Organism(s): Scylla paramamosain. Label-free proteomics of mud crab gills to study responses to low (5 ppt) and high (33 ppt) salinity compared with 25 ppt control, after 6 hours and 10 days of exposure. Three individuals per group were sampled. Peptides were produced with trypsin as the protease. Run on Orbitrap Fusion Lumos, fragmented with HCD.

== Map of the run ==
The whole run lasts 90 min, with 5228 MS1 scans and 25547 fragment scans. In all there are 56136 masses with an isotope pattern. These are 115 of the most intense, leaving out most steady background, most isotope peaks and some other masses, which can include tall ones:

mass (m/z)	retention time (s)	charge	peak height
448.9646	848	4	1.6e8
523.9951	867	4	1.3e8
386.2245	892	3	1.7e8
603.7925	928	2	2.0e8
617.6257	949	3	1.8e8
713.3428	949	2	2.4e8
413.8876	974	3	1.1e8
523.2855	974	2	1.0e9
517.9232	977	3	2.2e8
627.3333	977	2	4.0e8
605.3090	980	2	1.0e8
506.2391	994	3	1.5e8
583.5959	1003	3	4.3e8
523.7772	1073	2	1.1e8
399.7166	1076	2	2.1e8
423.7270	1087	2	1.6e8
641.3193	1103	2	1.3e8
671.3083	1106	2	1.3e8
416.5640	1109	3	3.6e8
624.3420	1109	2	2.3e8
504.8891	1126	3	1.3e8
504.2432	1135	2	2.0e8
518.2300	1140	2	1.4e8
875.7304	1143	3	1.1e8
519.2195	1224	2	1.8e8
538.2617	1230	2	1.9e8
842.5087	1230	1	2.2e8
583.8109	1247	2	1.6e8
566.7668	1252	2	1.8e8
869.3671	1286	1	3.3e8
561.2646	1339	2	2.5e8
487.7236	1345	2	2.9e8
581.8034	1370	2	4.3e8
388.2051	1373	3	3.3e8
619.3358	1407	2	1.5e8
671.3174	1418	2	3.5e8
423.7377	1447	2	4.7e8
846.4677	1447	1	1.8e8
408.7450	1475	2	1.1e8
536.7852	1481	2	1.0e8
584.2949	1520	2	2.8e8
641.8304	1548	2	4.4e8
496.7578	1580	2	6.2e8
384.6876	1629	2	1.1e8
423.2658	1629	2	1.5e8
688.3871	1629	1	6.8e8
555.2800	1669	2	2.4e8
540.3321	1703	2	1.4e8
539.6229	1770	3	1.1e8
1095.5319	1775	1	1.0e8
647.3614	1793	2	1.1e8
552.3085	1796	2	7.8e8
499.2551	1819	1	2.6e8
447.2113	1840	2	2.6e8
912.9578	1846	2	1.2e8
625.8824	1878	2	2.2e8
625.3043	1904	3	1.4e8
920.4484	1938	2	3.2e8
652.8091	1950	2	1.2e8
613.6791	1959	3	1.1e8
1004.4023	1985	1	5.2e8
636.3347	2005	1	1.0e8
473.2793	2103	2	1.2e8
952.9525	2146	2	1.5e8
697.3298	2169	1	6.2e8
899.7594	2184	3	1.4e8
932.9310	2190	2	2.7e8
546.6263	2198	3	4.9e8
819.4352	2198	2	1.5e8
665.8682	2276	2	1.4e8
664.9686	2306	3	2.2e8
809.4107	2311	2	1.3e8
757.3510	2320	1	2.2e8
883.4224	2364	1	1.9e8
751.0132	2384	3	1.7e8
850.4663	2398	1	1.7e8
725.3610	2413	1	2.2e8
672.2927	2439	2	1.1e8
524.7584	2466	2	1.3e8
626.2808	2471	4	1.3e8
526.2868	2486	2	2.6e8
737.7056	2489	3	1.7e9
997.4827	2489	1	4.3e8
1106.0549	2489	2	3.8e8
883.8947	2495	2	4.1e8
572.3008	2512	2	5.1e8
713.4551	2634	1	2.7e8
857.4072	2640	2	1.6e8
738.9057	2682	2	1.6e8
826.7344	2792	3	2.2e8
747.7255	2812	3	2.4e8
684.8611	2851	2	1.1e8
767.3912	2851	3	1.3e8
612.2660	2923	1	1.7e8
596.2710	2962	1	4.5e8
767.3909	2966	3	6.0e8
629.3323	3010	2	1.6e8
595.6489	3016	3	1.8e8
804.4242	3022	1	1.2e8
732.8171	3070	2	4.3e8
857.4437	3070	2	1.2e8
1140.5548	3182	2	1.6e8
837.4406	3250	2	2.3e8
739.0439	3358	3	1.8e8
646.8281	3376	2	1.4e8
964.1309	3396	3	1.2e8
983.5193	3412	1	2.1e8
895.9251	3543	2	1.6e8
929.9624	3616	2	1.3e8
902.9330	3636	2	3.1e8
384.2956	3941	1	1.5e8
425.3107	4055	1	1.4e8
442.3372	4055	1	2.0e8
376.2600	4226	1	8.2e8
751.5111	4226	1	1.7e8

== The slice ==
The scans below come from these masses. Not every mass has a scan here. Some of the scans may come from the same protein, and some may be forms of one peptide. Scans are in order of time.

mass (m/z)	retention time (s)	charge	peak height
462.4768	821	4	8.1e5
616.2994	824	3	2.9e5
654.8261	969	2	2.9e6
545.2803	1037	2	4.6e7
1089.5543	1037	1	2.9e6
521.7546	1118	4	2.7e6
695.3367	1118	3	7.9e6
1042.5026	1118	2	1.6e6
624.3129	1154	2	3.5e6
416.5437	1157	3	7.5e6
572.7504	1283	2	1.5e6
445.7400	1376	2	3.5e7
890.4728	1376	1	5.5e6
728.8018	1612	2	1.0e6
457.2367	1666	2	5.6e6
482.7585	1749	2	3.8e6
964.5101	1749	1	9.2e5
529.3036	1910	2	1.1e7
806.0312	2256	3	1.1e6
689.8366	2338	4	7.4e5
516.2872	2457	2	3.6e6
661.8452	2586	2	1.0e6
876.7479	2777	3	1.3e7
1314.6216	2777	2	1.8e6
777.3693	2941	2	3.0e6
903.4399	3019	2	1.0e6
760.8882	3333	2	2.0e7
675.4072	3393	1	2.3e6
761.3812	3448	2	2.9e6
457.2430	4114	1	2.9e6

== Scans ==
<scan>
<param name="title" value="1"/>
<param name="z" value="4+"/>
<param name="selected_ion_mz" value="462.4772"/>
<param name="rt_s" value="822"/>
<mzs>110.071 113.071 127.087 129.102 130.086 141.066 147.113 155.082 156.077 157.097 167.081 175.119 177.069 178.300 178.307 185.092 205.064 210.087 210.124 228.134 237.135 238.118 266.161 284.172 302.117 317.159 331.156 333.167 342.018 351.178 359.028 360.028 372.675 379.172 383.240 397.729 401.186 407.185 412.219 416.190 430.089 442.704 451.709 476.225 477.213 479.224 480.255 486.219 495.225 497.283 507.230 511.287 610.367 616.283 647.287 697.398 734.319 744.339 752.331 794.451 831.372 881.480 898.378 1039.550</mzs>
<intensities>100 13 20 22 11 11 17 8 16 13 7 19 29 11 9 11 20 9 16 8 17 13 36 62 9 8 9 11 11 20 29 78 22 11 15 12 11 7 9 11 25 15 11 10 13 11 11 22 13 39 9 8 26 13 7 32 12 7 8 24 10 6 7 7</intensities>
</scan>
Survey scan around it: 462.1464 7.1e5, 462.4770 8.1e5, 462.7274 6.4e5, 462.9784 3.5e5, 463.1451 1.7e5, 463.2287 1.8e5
Identified fragments: y1 (147.11), y2 (284.17), y3 (383.24), y4 (497.28), y5 (610.37), y6 (697.40), y7 (794.45), y7 2+ (397.73), y8 (881.48), y10 (1039.55), b2 (205.06), b3 (302.12), y1-H2O (129.10), y1-NH3 (130.09), y2-H2O (266.16), y4-NH3 (480.26), b2-CH4SO (141.07), b3-CH4SO (238.12), b6-CH4SO (479.22), b7-CH4SO (616.28), b8-CH4SO (744.34), a2 (177.07), int. NVH (351.18), int. PSGH (379.17), int. PSLN (412.22), int. PPSGH (476.23), int. PSGHQ (507.23), int. PSLNV (511.29), H immonium (110.07)
Interpretation: M(+15.99)GPPSGHQGTSPSLNVHK
Chance of being right: 99%

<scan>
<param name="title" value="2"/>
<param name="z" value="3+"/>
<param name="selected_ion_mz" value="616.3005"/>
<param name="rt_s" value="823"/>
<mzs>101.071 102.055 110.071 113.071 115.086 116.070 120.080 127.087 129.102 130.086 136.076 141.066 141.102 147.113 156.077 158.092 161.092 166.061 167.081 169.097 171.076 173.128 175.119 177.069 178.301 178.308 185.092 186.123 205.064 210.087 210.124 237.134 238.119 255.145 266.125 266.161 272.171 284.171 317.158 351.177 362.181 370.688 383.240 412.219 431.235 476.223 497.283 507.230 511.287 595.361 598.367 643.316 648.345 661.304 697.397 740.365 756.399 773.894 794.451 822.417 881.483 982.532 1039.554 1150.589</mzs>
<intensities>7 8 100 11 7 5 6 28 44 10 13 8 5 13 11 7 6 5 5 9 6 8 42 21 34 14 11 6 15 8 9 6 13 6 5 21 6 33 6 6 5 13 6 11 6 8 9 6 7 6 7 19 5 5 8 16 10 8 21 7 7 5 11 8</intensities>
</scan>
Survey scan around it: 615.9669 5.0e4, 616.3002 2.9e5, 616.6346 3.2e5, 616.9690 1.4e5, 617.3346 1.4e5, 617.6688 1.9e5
The same neutral mass as scan 1, at another charge and at about the same time. The peaks in common include that scan's y1, y2, y3, y4, y6, y7, y8 and y10.
Identified fragments: y1 (147.11), y2 (284.17), y3 (383.24), y4 (497.28), y6 (697.40), y7 (794.45), y8 (881.48), y9 (982.53), y10 (1039.55), b2 (205.06), y1-H2O (129.10), y1-NH3 (130.09), y2-H2O (266.16), y11-NH3 (1150.59), b2-CH4SO (141.07), b3-CH4SO (238.12), a2 (177.07), int. NVH (351.18), int. PSLN (412.22), int. PPSGH (476.22), int. PSGHQ (507.23), int. PSLNV (511.29), int. PSLNVH (648.35), Q immonium (101.07), H immonium (110.07)
Interpretation: M(+15.99)GPPSGHQGTSPSLNVHK
Chance of being right: 99%

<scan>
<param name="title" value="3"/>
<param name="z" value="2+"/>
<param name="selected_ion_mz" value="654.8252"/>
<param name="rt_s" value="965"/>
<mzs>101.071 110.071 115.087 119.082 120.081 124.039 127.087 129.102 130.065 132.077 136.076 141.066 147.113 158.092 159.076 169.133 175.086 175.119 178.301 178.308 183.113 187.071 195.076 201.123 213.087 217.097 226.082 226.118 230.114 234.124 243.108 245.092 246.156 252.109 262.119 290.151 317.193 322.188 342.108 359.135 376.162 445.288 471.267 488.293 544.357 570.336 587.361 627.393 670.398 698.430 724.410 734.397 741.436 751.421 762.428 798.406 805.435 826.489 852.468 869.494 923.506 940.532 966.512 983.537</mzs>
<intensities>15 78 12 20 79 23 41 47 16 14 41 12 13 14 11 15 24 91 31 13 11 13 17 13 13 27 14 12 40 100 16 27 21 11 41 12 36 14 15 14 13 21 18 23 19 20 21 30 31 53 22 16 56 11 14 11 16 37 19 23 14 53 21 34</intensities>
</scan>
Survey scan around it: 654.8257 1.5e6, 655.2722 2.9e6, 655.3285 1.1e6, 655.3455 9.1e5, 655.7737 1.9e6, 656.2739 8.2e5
Identified fragments: y1 (175.12), y2 (246.16), y3 (317.19), y4 (488.29), y5 (587.36), y6 (734.40), y7 (805.44), b2 (262.12), b3 (376.16), y1-NH3 (158.09), y4-NH3 (471.27), y5-NH3 (570.34), y6-CH4SO (670.40), y7-CH4SO (741.44), y8-CH4SO (869.49), y9-CH4SO (983.54), b2-NH3 (245.09), b3-NH3 (359.14), a2 (234.12), Q immonium (101.07), F immonium (120.08)
Interpretation: NFNQAM(+15.99)VK(+43.01)AAR
Chance of being right: 90%

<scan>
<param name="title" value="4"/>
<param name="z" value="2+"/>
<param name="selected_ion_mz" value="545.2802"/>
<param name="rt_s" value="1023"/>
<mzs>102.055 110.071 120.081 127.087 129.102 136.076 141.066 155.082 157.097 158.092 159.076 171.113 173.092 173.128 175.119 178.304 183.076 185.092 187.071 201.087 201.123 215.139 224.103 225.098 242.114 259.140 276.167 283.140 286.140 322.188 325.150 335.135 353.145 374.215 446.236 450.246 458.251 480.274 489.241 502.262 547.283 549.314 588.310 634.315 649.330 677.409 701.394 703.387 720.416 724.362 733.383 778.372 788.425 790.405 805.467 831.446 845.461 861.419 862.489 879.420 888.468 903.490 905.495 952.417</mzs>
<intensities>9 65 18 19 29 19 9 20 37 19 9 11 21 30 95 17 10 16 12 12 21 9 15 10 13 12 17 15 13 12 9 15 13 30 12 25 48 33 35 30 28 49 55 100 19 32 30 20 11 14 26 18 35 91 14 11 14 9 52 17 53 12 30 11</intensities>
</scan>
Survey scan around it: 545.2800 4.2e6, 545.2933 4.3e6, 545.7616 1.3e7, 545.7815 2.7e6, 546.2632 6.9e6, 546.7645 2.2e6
Identified fragments: y1 (175.12), y4 (446.24), y5 (547.28), y6 (634.32), y7 (733.38), y8 (790.41), y9 (903.49), b2 (187.07), y1-NH3 (158.09), a2 (159.08), int. DLG (286.14), E immonium (102.06)
Interpretation: ADLGVSTAAER
Chance of being right: 99%

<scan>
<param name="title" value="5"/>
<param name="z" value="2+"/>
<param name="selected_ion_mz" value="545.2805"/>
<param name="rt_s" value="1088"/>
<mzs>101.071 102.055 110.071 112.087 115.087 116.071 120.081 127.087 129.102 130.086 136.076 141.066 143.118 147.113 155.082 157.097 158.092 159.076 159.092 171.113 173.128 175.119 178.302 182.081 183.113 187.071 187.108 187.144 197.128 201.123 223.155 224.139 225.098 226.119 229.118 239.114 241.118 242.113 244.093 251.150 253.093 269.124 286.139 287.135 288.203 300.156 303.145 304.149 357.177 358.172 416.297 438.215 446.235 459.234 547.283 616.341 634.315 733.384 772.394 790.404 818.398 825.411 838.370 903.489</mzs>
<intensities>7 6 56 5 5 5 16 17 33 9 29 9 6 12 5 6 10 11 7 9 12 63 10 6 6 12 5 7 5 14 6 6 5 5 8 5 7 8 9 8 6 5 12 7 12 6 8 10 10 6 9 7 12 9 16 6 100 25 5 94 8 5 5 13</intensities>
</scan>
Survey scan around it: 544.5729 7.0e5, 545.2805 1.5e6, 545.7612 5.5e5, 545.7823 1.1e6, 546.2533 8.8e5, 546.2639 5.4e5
The same precursor as scan 4. The peaks in common include scan 4's b2, y1, y4, y5, y6, y7, y8 and y9.
Identified fragments: y1 (175.12), y4 (446.24), y5 (547.28), y6 (634.32), y7 (733.38), y8 (790.40), y9 (903.49), b2 (187.07), b3 (300.16), b4 (357.18), y1-NH3 (158.09), y2-NH3 (287.14), y3-NH3 (358.17), y8-H2O (772.39), a2 (159.08), int. GV-CO (129.10), int. LG-CO (143.12), int. GV (157.10), int. LG (171.11), int. VS (187.11), int. DL-CO (201.12), int. DL (229.12), int. DLG (286.14), E immonium (102.06), R-NH3 immonium (112.09)
Interpretation: ADLGVSTAAER
Chance of being right: 99%

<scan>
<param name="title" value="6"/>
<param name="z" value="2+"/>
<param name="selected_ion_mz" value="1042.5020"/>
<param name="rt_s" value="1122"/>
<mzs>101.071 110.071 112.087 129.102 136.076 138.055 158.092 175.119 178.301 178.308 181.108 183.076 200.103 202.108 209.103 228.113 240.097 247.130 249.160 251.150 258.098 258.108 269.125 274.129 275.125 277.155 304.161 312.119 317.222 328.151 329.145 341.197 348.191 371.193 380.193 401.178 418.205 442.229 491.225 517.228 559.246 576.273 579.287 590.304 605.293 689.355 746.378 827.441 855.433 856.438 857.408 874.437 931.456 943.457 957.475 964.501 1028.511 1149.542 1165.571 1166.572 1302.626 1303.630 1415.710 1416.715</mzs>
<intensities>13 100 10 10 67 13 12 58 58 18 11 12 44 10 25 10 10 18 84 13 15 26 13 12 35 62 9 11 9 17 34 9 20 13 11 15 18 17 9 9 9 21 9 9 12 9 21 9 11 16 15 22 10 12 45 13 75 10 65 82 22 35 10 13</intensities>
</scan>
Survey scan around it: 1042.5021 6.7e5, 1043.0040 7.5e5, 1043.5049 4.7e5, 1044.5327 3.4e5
Identified fragments: y1 (175.12), y2 (304.16), y3 (418.21), y5 (576.27), y6 (689.36), y7 (746.38), y8 (874.44), b2 (277.16), b3 (348.19), b5 (605.29), b7 (855.43), y1-NH3 (158.09), y3-NH3 (401.18), y5-NH3 (559.25), y8-NH3 (857.41), y9-CH4SO (957.48), y10-CH4SO (1028.51), y11-CH4SO (1165.57), y12-CH4SO (1302.63), y13-CH4SO (1415.71), a2 (249.16), a7 (827.44), int. AQE (329.15), int. QEL (371.19), int. ELH (380.19), int. LAQE (442.23), Q immonium (101.07), H immonium (110.07), R-NH3 immonium (112.09), Y immonium (136.08), y11-CH4SO iso1 (1166.57), y13-CH4SO iso1 (1416.72)
Interpretation: YLAQELHHAM(+15.99)QGIGTNER
Chance of being right: 99%

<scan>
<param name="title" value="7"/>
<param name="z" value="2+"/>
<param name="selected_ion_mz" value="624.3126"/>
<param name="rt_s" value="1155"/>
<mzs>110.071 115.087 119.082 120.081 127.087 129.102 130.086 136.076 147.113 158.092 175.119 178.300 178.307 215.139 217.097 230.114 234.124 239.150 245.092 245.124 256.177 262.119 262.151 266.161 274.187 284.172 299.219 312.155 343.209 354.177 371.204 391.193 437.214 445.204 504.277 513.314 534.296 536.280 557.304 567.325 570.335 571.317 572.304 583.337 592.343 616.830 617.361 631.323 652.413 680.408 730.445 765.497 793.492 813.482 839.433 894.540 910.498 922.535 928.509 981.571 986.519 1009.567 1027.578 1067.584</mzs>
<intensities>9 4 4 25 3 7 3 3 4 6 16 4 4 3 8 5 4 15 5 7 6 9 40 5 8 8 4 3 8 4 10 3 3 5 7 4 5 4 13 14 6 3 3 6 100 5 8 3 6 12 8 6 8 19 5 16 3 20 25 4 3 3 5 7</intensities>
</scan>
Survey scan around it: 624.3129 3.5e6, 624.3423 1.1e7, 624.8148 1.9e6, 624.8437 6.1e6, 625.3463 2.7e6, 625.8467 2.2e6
Identified fragments: y1 (147.11), y2 (284.17), y5 (567.33), y8 (839.43), b2 (262.12), y1-H2O (129.10), y1-NH3 (130.09), y2-H2O (266.16), b2-NH3 (245.09), a2 (234.12), H immonium (110.07), F immonium (120.08)
Interpretation: FNFGNTPSVHK
Chance of being right: 85%

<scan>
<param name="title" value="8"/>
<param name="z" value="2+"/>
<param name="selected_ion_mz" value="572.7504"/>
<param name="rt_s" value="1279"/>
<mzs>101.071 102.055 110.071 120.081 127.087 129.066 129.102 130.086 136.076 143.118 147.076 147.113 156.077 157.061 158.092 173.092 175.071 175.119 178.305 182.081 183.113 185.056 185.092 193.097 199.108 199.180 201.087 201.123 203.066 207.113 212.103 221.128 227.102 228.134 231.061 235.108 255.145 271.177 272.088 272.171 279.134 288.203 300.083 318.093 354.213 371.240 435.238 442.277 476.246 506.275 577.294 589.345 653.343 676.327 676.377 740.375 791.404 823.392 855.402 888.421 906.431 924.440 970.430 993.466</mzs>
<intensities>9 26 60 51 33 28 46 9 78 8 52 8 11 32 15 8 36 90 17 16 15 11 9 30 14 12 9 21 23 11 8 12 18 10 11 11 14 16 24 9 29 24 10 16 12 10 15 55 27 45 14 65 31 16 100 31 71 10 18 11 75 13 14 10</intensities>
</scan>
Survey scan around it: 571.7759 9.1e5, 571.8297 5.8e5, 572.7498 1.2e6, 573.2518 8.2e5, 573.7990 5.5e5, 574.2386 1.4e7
Identified fragments: y1 (175.12), y2 (288.20), y3 (435.24), y4 (506.28), y5 (653.34), y6 (740.38), y7 (855.40), y8 (970.43), b2 (175.07), y1-NH3 (158.09), y2-NH3 (271.18), y3-CH4SO (371.24), y4-CH4SO (442.28), y5-CH4SO (589.35), y6-CH4SO (676.38), y7-CH4SO (791.40), y8-CH4SO (906.43), y9-CH4SO (993.47), b2-H2O (157.06), b3-H2O (272.09), a2 (147.08), int. SDD-H2O (300.08), int. SDD (318.09), F immonium (120.08)
Interpretation: SSDDSFAM(+15.99)IR
Chance of being right: 99%

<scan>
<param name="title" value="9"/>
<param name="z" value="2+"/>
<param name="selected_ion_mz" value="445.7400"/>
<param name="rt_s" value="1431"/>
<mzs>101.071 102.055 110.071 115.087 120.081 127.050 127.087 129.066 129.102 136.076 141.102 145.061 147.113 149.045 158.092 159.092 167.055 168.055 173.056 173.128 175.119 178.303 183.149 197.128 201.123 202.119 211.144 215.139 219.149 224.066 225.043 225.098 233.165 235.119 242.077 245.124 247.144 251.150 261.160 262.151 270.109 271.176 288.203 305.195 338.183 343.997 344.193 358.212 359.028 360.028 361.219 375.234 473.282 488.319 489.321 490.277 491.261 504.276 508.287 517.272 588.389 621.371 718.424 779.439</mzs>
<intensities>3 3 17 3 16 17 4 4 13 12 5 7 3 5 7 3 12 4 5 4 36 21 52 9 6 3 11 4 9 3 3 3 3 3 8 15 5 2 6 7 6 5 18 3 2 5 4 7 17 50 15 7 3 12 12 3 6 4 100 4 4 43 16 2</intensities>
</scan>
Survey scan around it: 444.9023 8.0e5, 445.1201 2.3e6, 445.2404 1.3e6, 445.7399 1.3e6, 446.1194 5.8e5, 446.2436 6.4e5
Identified fragments: y1 (175.12), y2 (262.15), y3 (361.22), y4 (508.29), y5 (621.37), y6 (718.42), b2 (173.06), b3 (270.11), y1-NH3 (158.09), y2-NH3 (245.12), y3-NH3 (344.19), y4-H2O (490.28), y4-NH3 (491.26), a2 (145.06), int. PI-CO (183.15), int. PI (211.14), int. FV-CO (219.15), int. IF-CO (233.17), int. FV (247.14), int. IF (261.16), int. PIF (358.21), F immonium (120.08)
Interpretation: GDPIFVSR
Chance of being right: 99%

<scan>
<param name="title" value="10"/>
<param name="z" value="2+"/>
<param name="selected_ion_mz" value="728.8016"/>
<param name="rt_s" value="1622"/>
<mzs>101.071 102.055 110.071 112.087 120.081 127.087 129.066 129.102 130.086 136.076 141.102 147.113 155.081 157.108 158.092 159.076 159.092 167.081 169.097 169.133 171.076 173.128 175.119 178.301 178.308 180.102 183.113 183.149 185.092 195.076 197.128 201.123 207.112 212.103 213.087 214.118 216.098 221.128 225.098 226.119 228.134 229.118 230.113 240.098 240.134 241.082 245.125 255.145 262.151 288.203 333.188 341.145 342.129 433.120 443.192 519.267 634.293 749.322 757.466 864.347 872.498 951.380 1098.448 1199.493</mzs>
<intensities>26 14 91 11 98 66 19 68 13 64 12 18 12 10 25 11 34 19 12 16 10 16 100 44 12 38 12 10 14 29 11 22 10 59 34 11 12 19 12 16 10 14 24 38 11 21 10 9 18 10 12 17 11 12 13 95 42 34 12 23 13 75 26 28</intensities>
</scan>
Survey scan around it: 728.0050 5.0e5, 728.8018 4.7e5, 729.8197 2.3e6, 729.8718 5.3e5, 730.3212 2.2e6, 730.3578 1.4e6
Identified fragments: y1 (175.12), y2 (262.15), y3 (333.19), y4 (519.27), y5 (634.29), y6 (749.32), y7 (864.35), y8 (951.38), y9 (1098.45), y10 (1199.49), y1-H2O (157.11), y1-NH3 (158.09), y2-NH3 (245.13), b2-H2O (240.10), b2-NH3 (241.08), b3-H2O (341.15), b3-NH3 (342.13), a1 (101.07), a2 (230.11), int. AS (159.08), int. SDDD (433.12), E immonium (102.06), R-NH3 immonium (112.09), F immonium (120.08), W immonium (159.09)
Interpretation: QETFSDDDWASR
Chance of being right: 99%

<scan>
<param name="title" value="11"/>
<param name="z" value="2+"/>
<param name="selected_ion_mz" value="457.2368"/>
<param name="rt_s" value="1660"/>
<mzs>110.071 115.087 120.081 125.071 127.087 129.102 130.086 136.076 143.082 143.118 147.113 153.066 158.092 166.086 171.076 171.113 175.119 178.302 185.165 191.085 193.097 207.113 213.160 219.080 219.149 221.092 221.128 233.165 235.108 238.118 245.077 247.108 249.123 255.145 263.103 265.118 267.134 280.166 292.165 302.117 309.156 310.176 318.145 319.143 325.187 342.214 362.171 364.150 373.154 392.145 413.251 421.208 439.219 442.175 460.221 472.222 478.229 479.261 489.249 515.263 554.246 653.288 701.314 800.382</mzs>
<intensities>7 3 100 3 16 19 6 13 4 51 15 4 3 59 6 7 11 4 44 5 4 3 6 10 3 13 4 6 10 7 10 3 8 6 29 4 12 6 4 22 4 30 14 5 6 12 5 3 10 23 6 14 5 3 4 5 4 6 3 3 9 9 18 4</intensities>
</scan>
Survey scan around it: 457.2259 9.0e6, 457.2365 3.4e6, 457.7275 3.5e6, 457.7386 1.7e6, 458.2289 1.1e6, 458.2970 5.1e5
Identified fragments: y1 (147.11), y2 (310.18), y3 (439.22), y4 (554.25), y5 (701.31), y6 (800.38), b2 (213.16), y1-H2O (129.10), y1-NH3 (130.09), y2-H2O (292.17), y3-H2O (421.21), b3-H2O (342.21), a2 (185.17), int. VFD (362.17), int. FDE (392.15), F immonium (120.08), Y immonium (136.08)
Interpretation: LVFDEYK
Chance of being right: 99%

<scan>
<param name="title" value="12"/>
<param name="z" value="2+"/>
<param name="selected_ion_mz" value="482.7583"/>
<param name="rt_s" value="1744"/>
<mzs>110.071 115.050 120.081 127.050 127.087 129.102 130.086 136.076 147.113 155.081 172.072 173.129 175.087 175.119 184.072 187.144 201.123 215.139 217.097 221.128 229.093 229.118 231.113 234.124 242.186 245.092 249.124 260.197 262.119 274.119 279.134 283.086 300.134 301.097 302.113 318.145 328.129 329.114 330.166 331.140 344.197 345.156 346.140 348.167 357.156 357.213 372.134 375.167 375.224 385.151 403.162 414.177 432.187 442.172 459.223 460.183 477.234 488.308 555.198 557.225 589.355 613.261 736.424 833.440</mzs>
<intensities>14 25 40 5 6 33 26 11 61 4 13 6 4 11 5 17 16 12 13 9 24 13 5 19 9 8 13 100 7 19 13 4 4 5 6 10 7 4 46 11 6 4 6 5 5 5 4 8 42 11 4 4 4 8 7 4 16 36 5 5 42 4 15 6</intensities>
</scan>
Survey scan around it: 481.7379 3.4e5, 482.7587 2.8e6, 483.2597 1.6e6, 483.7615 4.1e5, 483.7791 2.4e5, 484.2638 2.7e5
Identified fragments: y1 (147.11), y2 (260.20), y3 (375.22), y4 (488.31), y5 (589.36), y6 (736.42), b2 (115.05), b3 (229.09), y1-H2O (129.10), y1-NH3 (130.09), y2-H2O (242.19), y3-H2O (357.21), y7-NH3 (833.44), b5-NH3 (460.18), int. GN (172.07), int. TI-CO (187.14), int. ID-CO (201.12), int. TI (215.14), int. FT-CO (221.13), int. ID (229.12), int. FT-H2O (231.11), int. NF-CO (234.12), int. FT (249.12), int. NF (262.12), int. TID (330.17), int. FTID (477.23), F immonium (120.08)
Interpretation: GGNFTIDIK
Chance of being right: 99%

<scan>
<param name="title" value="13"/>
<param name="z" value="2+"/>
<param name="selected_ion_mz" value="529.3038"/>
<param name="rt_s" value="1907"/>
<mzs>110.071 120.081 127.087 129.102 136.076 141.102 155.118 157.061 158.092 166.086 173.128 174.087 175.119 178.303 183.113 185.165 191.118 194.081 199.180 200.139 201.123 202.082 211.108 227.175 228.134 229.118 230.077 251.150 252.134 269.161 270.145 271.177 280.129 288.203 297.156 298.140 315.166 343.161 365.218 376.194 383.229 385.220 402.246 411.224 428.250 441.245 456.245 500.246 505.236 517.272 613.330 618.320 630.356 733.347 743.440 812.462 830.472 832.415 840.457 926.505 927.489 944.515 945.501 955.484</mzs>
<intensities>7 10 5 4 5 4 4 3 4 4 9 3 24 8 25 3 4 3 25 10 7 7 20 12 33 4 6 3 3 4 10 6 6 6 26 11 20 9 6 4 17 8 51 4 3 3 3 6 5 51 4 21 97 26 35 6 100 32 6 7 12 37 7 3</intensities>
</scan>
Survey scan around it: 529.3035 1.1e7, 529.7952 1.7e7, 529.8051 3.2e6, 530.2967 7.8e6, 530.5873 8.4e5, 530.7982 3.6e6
Identified fragments: y1 (175.12), y2 (288.20), y3 (402.25), y4 (517.27), y5 (630.36), y6 (743.44), y7 (830.47), y8 (944.52), b2 (228.13), b3 (315.17), b4 (428.25), y1-NH3 (158.09), y2-NH3 (271.18), y3-NH3 (385.22), y4-NH3 (500.25), y5-NH3 (613.33), y7-H2O (812.46), y8-H2O (926.51), y8-NH3 (927.49), b2-NH3 (211.11), b3-H2O (297.16), b3-NH3 (298.14), b4-NH3 (411.22), a2 (200.14), int. SL-CO (173.13), int. NS-CO (174.09), int. SL-H2O (183.11), int. LI-CO (199.18), int. SL (201.12), int. NS (202.08), int. LI (227.18), int. ID (229.12), int. DN (230.08), int. IDN (343.16), int. LIDN (456.25)
Interpretation: LNSLIDNIR
Chance of being right: 99%

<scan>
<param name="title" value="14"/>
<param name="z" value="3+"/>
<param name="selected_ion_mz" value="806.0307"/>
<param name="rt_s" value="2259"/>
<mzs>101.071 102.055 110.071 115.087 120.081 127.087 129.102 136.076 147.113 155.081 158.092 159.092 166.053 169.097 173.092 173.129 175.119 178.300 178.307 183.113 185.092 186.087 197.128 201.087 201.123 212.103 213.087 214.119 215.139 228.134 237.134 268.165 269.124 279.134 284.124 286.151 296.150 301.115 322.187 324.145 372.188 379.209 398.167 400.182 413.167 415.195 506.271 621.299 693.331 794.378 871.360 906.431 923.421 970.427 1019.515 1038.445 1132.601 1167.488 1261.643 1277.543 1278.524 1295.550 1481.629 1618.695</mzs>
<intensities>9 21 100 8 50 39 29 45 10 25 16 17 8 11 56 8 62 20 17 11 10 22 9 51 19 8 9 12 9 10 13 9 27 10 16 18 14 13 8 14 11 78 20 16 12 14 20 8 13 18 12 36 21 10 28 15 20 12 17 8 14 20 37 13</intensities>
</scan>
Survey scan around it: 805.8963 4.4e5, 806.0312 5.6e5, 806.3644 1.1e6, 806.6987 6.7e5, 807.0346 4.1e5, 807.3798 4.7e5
Identified fragments: y1 (175.12), y2 (322.19), y3 (379.21), y6 (693.33), y7 (794.38), y8 (923.42), y9 (1038.45), y10 (1167.49), y11 (1295.55), y12 (1481.63), y13 (1618.70), b2 (201.09), y1-NH3 (158.09), y11-H2O (1277.54), y11-NH3 (1278.52), a2 (173.09), int. NA (186.09), int. VN (214.12), int. VH (237.13), int. HW-CO (296.15), int. NAD (301.12), int. HW (324.15), int. VNAD (400.18), Q immonium (101.07), E immonium (102.06), H immonium (110.07), F immonium (120.08), W immonium (159.09)
Interpretation: AEVNADVVHWQEDETAQDGFR
Chance of being right: 99%

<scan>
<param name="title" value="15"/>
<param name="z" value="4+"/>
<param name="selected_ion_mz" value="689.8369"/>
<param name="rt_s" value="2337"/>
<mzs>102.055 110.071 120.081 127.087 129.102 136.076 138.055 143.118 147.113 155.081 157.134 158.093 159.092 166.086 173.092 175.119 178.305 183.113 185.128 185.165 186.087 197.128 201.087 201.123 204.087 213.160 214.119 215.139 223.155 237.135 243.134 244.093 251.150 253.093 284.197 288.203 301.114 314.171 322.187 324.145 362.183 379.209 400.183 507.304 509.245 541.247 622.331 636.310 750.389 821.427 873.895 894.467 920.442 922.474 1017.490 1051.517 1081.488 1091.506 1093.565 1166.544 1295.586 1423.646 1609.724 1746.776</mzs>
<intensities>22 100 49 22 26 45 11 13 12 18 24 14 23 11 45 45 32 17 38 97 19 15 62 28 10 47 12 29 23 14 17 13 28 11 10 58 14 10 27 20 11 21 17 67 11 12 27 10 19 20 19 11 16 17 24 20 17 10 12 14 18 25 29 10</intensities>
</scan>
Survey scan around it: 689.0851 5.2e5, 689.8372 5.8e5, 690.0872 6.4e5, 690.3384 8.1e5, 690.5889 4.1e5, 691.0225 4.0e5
Identified fragments: y1 (147.11), y4 (507.30), y5 (622.33), y6 (750.39), y7 (821.43), y8 (922.47), y9 (1051.52), y10 (1166.54), y11 (1295.59), y12 (1423.65), y13 (1609.72), y14 (1746.78), y14 2+ (873.90), b2 (213.16), b3 (284.20), y1-H2O (129.10), a2 (185.17), int. NAD (301.11), int. LAE (314.17), int. VNAD (400.18), E immonium (102.06), H immonium (110.07), F immonium (120.08), W immonium (159.09)
Interpretation: VLAEVNADVVHWQEDETAQDGFRK
Chance of being right: 99%

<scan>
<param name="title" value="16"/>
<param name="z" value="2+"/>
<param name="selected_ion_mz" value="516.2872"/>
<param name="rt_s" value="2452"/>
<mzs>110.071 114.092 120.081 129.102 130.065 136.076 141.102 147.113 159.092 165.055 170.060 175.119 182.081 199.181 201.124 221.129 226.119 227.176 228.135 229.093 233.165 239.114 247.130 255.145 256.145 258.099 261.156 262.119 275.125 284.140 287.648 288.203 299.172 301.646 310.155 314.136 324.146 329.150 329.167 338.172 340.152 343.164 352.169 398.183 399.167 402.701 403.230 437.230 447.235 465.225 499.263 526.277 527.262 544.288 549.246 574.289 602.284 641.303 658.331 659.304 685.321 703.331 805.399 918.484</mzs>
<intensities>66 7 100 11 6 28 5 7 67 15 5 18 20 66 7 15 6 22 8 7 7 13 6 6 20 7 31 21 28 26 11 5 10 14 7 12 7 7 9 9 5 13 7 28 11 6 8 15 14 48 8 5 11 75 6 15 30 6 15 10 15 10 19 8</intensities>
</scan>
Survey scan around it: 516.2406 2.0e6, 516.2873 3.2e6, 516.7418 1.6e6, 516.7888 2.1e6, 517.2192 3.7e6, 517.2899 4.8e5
Identified fragments: y1 (147.11), y2 (261.16), y3 (447.24), y4 (544.29), y5 (658.33), y6 (805.40), y7 (918.48), b2 (227.18), y1-H2O (129.10), y4-H2O (526.28), y4-NH3 (527.26), y5-NH3 (641.30), a2 (199.18), int. NPW (398.18), F immonium (120.08), W immonium (159.09)
Interpretation: ILFNPWNK
Chance of being right: 99%

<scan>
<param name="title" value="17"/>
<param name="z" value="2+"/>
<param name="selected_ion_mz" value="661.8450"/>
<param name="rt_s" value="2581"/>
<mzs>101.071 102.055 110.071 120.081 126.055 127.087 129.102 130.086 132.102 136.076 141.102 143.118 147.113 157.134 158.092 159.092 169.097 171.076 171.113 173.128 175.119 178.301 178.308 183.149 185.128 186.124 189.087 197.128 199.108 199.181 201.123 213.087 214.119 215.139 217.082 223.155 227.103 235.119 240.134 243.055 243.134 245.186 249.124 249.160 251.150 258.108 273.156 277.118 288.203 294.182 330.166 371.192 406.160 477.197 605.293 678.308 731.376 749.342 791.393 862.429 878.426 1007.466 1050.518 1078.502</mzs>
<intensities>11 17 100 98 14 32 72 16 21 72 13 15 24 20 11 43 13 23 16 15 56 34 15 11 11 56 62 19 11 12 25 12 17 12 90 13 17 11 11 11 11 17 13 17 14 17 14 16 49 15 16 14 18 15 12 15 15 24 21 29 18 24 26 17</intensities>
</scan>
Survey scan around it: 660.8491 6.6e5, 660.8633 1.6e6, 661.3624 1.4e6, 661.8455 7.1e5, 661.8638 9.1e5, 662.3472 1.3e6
Identified fragments: y1 (132.10), y2 (245.19), b2 (217.08), b3 (330.17), b8 (878.43), b9 (1007.47), b10 (1078.50), b7-H2O (731.38), a2 (189.09), int. SGK (273.16), int. FEE (406.16), int. FEEA (477.20), E immonium (102.06), F immonium (120.08)
Interpretation: SELSGKFEEAIL
Chance of being right: 99%

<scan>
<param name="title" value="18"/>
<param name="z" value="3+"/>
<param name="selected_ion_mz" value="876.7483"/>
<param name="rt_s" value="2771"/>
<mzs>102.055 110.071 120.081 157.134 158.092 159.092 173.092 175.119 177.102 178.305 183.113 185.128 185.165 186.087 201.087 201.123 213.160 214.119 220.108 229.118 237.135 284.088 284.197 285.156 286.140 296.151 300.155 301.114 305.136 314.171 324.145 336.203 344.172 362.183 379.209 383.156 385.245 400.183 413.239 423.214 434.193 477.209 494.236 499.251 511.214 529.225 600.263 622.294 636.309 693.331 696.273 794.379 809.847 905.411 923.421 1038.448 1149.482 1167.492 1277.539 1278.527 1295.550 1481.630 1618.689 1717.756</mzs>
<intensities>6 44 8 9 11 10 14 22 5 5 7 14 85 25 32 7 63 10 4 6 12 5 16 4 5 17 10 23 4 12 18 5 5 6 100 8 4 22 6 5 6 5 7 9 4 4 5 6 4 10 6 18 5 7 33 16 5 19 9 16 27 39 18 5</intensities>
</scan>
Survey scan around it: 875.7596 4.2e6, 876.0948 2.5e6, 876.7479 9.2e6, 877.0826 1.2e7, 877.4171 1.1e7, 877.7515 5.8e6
Compared with scan 15, this peptide measures about 128.10 Da lighter. Recurring here: scan 15's b2 and b3. Moved by the same mass: scan 15's y4 to 379.21 (y3 here), y5 to 494.24 (y4 here), y6 to 622.29 (y5 here), y7 to 693.33 (y6 here), y8 to 794.38 (y7 here).
Identified fragments: y1 (175.12), y3 (379.21), y4 (494.24), y5 (622.29), y6 (693.33), y7 (794.38), y8 (923.42), y9 (1038.45), y10 (1167.49), y11 (1295.55), y12 (1481.63), y13 (1618.69), y13 2+ (809.85), y14 (1717.76), b2 (213.16), b3 (284.20), b4 (413.24), y1-NH3 (158.09), y3-NH3 (362.18), y4-NH3 (477.21), y8-H2O (905.41), y9-NH3 2+ (511.21), y10-H2O (1149.48), y11-H2O (1277.54), y11-NH3 (1278.53), a2 (185.17), a4 (385.25), int. LA-CO (157.13), int. TA (173.09), int. LA (185.13), int. NA (186.09), int. AE (201.09), int. EV-CO (201.12), int. VN (214.12), int. EV (229.12), int. VH (237.14), int. VNA (285.16), int. ADV (286.14), int. HW-CO (296.15), int. AEV (300.16), int. NAD (301.11), int. LAE (314.17), int. HW (324.15), int. VVH (336.20), int. VNAD (400.18), int. VHW (423.21), E immonium (102.06), H immonium (110.07), F immonium (120.08), W immonium (159.09)
Interpretation: VLAEVNADVVHWQEDETAQDGFR
Chance of being right: 99%

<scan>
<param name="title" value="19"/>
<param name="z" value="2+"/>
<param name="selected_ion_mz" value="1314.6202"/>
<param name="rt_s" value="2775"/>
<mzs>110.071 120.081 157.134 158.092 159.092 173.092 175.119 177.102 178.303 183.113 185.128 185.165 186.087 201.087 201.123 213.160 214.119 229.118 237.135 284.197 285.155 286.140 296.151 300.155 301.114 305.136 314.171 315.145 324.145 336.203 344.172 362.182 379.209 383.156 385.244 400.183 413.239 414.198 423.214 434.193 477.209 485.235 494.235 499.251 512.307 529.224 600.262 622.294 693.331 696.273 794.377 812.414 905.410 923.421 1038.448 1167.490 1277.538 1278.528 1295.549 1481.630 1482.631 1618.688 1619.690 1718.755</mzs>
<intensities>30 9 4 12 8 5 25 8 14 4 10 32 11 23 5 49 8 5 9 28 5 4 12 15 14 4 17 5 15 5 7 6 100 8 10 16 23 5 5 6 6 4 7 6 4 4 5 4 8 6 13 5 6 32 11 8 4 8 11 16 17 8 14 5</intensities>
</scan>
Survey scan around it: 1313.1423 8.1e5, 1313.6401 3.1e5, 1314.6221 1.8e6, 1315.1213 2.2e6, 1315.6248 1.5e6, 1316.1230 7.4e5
The same neutral mass as scan 18, at another charge and at about the same time. Shared peaks include scan 18's y6, y7, y8, y9, y10, y11, y12 and y13.
Identified fragments: y1 (175.12), y3 (379.21), y4 (494.24), y5 (622.29), y6 (693.33), y7 (794.38), y8 (923.42), y9 (1038.45), y10 (1167.49), y11 (1295.55), y12 (1481.63), y13 (1618.69), b2 (213.16), b3 (284.20), b4 (413.24), b5 (512.31), b8 (812.41), y1-NH3 (158.09), y3-NH3 (362.18), y4-NH3 (477.21), y8-H2O (905.41), y11-H2O (1277.54), y11-NH3 (1278.53), a2 (185.17), a4 (385.24), int. LA-CO (157.13), int. TA (173.09), int. LA (185.13), int. NA (186.09), int. AE (201.09), int. EV-CO (201.12), int. VN (214.12), int. EV (229.12), int. VH (237.14), int. VNA (285.16), int. ADV (286.14), int. HW-CO (296.15), int. AEV (300.16), int. NAD (301.11), int. LAE (314.17), int. WQ (315.15), int. HW (324.15), int. VVH (336.20), int. VNAD (400.18), int. AEVN (414.20), int. VHW (423.21), H immonium (110.07), F immonium (120.08), W immonium (159.09), y12 iso1 (1482.63), y13 iso1 (1619.69)
Interpretation: VLAEVNADVVHWQEDETAQDGFR
Chance of being right: 99%

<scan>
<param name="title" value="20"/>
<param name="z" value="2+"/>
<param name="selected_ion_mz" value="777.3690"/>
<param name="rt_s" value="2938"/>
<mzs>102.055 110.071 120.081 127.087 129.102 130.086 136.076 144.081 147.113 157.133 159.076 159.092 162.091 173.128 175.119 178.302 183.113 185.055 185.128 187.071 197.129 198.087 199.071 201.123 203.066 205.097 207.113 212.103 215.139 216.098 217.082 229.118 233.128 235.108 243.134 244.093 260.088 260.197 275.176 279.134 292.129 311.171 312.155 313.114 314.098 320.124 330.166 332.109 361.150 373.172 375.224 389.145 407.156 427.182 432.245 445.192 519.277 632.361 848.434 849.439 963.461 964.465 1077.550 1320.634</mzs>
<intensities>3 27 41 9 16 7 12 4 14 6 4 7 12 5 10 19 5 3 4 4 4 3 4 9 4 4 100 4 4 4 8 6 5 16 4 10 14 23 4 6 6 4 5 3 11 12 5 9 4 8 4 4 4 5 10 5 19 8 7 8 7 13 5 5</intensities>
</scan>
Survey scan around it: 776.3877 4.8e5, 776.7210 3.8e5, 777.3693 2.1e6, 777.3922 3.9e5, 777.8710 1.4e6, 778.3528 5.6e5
Identified fragments: y1 (147.11), y2 (260.20), y3 (375.22), y4 (432.25), y5 (519.28), y6 (632.36), y8 (848.43), y9 (963.46), b2 (235.11), b3 (292.13), b4 (407.16), y1-H2O (129.10), y1-NH3 (130.09), b4-H2O (389.15), a2 (207.11), int. AL-CO (157.13), int. DA-CO (159.08), int. LS-CO (173.13), int. LS-H2O (183.11), int. DS-H2O (185.06), int. AL (185.13), int. DA (187.07), int. SE-H2O (199.07), int. LS (201.12), int. DS (203.07), int. FG (205.10), int. EL-CO (215.14), int. SE (217.08), int. LD (229.12), int. EL (243.13), int. GDA (244.09), int. SGD (260.09), int. SEL-H2O (312.16), int. DSE-H2O (314.10), int. FGD (320.12), int. SEL (330.17), int. DSE (332.11), int. LSGD (373.17), int. LDSE (445.19), E immonium (102.06), F immonium (120.08)
Interpretation: SFGDALDSELSGDLK
Chance of being right: 99%

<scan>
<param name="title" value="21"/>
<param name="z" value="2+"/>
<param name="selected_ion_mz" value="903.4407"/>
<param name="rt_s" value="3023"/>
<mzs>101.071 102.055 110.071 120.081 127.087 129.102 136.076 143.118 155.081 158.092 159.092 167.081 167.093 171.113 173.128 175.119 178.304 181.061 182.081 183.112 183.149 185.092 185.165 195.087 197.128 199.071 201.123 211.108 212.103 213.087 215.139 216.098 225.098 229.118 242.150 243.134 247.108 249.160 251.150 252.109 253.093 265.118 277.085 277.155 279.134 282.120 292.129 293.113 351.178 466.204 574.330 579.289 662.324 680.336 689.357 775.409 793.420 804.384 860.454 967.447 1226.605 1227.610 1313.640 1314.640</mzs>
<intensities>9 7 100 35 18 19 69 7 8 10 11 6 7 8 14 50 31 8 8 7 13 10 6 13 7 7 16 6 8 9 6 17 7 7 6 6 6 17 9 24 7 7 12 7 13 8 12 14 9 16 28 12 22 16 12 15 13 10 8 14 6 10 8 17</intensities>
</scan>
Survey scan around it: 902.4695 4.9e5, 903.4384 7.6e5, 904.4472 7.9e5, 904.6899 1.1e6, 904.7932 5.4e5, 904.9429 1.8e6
Identified fragments: y1 (182.08), b3 (252.11), b4 (351.18), b5 (466.20), b6 (579.29), b7 (680.34), b8 (793.42), y2-H2O (292.13), y2-NH3 (293.11), b7-H2O (662.32), b8-H2O (775.41), b16-NH3 2+ (804.38), int. LGA (242.15), Q immonium (101.07), E immonium (102.06), H immonium (110.07), Y immonium (136.08)
Interpretation: GGHVDLTILGAM(+15.99)EVSQY
Chance of being right: 90%

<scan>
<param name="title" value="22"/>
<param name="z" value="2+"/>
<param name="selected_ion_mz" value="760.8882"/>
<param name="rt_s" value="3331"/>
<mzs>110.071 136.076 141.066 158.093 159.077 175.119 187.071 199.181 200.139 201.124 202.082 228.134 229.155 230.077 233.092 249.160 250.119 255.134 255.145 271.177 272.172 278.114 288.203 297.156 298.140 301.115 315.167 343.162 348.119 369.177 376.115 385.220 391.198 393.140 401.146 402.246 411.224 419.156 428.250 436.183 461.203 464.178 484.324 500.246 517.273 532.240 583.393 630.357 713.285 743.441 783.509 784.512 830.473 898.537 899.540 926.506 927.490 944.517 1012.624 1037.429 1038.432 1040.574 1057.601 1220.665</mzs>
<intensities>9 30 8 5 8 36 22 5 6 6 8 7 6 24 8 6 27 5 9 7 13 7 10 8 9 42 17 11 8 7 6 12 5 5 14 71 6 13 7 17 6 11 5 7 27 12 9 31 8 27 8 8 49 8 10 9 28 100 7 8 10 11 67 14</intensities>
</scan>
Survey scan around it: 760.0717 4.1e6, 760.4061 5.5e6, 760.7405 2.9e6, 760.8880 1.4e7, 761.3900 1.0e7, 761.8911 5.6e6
Relative to scan 13, this peptide measures about 463.17 Da heavier. The peaks in common include scan 13's y1, y2, y3, y4, y5, y6, y7 and y8.
Identified fragments: y1 (175.12), y2 (288.20), y3 (402.25), y4 (517.27), y5 (630.36), y6 (743.44), y7 (830.47), y8 (944.52), y9 (1057.60), y10 (1220.67), b2 (187.07), b3 (301.12), b4 (464.18), y1-NH3 (158.09), y2-NH3 (271.18), y3-NH3 (385.22), y4-NH3 (500.25), y8-H2O (926.51), y8-NH3 (927.49), y9-NH3 (1040.57), a2 (159.08), a4 (436.18), int. LN-CO (200.14), int. SL (201.12), int. LN (228.13), int. DN (230.08), int. NY-CO (250.12), int. NY (278.11), int. LNS-H2O (297.16), int. LNS (315.17), int. IDN (343.16), int. NYL (391.20), int. DNY (393.14), int. LNSL (428.25), Y immonium (136.08)
Interpretation: ADNYLNSLIDNIR
Chance of being right: 99%
Looks chimeric with: SNAHTDSPSASVLIDSIVLVPR (3+, m/z 760.07): b2 (202.08), y2 (272.17), y4 (484.32), y5 (583.39), b7 (713.29), y7 (783.51), y8 (898.54)

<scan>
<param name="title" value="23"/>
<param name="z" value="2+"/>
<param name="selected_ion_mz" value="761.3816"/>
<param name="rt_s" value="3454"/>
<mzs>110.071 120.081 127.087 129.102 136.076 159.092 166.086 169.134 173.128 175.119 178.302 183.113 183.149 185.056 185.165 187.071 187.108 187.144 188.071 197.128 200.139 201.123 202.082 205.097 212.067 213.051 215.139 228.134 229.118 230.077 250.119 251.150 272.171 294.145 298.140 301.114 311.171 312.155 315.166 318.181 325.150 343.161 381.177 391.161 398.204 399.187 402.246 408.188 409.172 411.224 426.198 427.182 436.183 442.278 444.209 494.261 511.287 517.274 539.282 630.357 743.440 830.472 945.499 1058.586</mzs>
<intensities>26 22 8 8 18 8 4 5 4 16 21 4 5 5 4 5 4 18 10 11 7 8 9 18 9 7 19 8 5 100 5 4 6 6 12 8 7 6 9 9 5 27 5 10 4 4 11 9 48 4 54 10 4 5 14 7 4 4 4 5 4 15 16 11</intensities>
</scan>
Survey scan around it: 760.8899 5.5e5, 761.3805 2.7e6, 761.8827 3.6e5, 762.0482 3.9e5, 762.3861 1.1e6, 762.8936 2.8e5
Against scan 22, the neutral mass is about 0.99 Da heavier. The peaks in common include that scan's b2, b3, y1, y3, y4, y5, y6 and y7. Moved by the same mass: scan 22's y8 to 945.50, y9 to 1058.59.
Identified fragments: y1 (175.12), y3 (402.25), y4 (517.27), y5 (630.36), y6 (743.44), y7 (830.47), y8 (945.50), y9 (1058.59), b2 (187.07), b3 (301.11), Y immonium (136.08)
Interpretation: ADNYLN(+0.98)SLIDNIR
Chance of being right: 90%

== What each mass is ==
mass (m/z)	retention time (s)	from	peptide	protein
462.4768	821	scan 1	M(+15.99)GPPSGHQGTSPSLNVHK	Ras-related protein Rab-1A (A0AAW0TTV4)
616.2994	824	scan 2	M(+15.99)GPPSGHQGTSPSLNVHK	Ras-related protein Rab-1A (A0AAW0TTV4)
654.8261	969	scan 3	NFNQAM(+15.99)VK(+43.01)AAR	3-oxoacid CoA-transferase (A0AAW0SNW3)
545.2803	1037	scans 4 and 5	ADLGVSTAAER	Transglutaminase-like domain-containing protein (A0AAW0TQQ7)
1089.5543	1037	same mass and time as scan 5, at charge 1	ADLGVSTAAER	Transglutaminase-like domain-containing protein (A0AAW0TQQ7)
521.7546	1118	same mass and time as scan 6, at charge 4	YLAQELHHAM(+15.99)QGIGTNER	Annexin (A0AAW0T7Q6)
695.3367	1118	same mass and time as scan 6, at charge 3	YLAQELHHAM(+15.99)QGIGTNER	Annexin (A0AAW0T7Q6)
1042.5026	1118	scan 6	YLAQELHHAM(+15.99)QGIGTNER	Annexin (A0AAW0T7Q6)
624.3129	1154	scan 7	FNFGNTPSVHK	Transglutaminase-like domain-containing protein (A0AAW0TQQ7)
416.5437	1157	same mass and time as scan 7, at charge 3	FNFGNTPSVHK	Transglutaminase-like domain-containing protein (A0AAW0TQQ7)
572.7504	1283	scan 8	SSDDSFAM(+15.99)IR	3-oxoacid CoA-transferase (A0AAW0SNW3)
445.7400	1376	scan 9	GDPIFVSR	Transglutaminase-like domain-containing protein (A0AAW0TQQ7)
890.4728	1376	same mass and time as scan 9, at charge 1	GDPIFVSR	Transglutaminase-like domain-containing protein (A0AAW0TQQ7)
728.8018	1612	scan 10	QETFSDDDWASR	CRT
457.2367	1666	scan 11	LVFDEYK	Annexin (A0AAW0T7Q6)
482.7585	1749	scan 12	GGNFTIDIK	Transglutaminase-like domain-containing protein (A0AAW0TQQ7)
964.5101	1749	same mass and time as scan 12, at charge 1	GGNFTIDIK	Transglutaminase-like domain-containing protein (A0AAW0TQQ7)
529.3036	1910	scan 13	LNSLIDNIR	Transglutaminase-like domain-containing protein (A0AAW0TQQ7)
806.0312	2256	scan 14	AEVNADVVHWQEDETAQDGFR	Transglutaminase-like domain-containing protein (A0AAW0TQQ7)
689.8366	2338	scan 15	VLAEVNADVVHWQEDETAQDGFRK	Transglutaminase-like domain-containing protein (A0AAW0TQQ7)
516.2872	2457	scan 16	ILFNPWNK	Transglutaminase-like domain-containing protein (A0AAW0TQQ7)
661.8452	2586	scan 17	SELSGKFEEAIL	Annexin (A0AAW0T7Q6)
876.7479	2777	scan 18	VLAEVNADVVHWQEDETAQDGFR	Transglutaminase-like domain-containing protein (A0AAW0TQQ7)
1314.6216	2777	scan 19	VLAEVNADVVHWQEDETAQDGFR	Transglutaminase-like domain-containing protein (A0AAW0TQQ7)
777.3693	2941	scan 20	SFGDALDSELSGDLK	Annexin (A0AAW0T7Q6)
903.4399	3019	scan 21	GGHVDLTILGAM(+15.99)EVSQY	3-oxoacid CoA-transferase (A0AAW0SNW3)
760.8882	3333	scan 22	ADNYLNSLIDNIR	Transglutaminase-like domain-containing protein (A0AAW0TQQ7)
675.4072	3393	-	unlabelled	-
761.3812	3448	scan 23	ADNYLN(+0.98)SLIDNIR	Transglutaminase-like domain-containing protein (A0AAW0TQQ7)
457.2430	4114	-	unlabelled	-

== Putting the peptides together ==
- Scans 3, 8 and 21: 3 peptides of 3-oxoacid CoA-transferase (O3P69_010005, A0AAW0SNW3). These scans cover residues 949-959 and 1102-1128 of its 1244 residues.
- Scans 4, 5, 7, 9, 12, 13, 14, 15, 16, 18, 19, 22 and 23: 10 peptides of Transglutaminase-like domain-containing protein (O3P69_012822, A0AAW0TQQ7). These scans cover residues 123-146, 205-213, 230-240, 290-297, 360-367 and 538-561 of its 846 residues.
- Scans 6, 11, 17 and 20: 4 peptides of Annexin (O3P69_015822, A0AAW0T7Q6). These scans cover residues 312-323, 332-349, 448-454 and 460-474 of its 558 residues.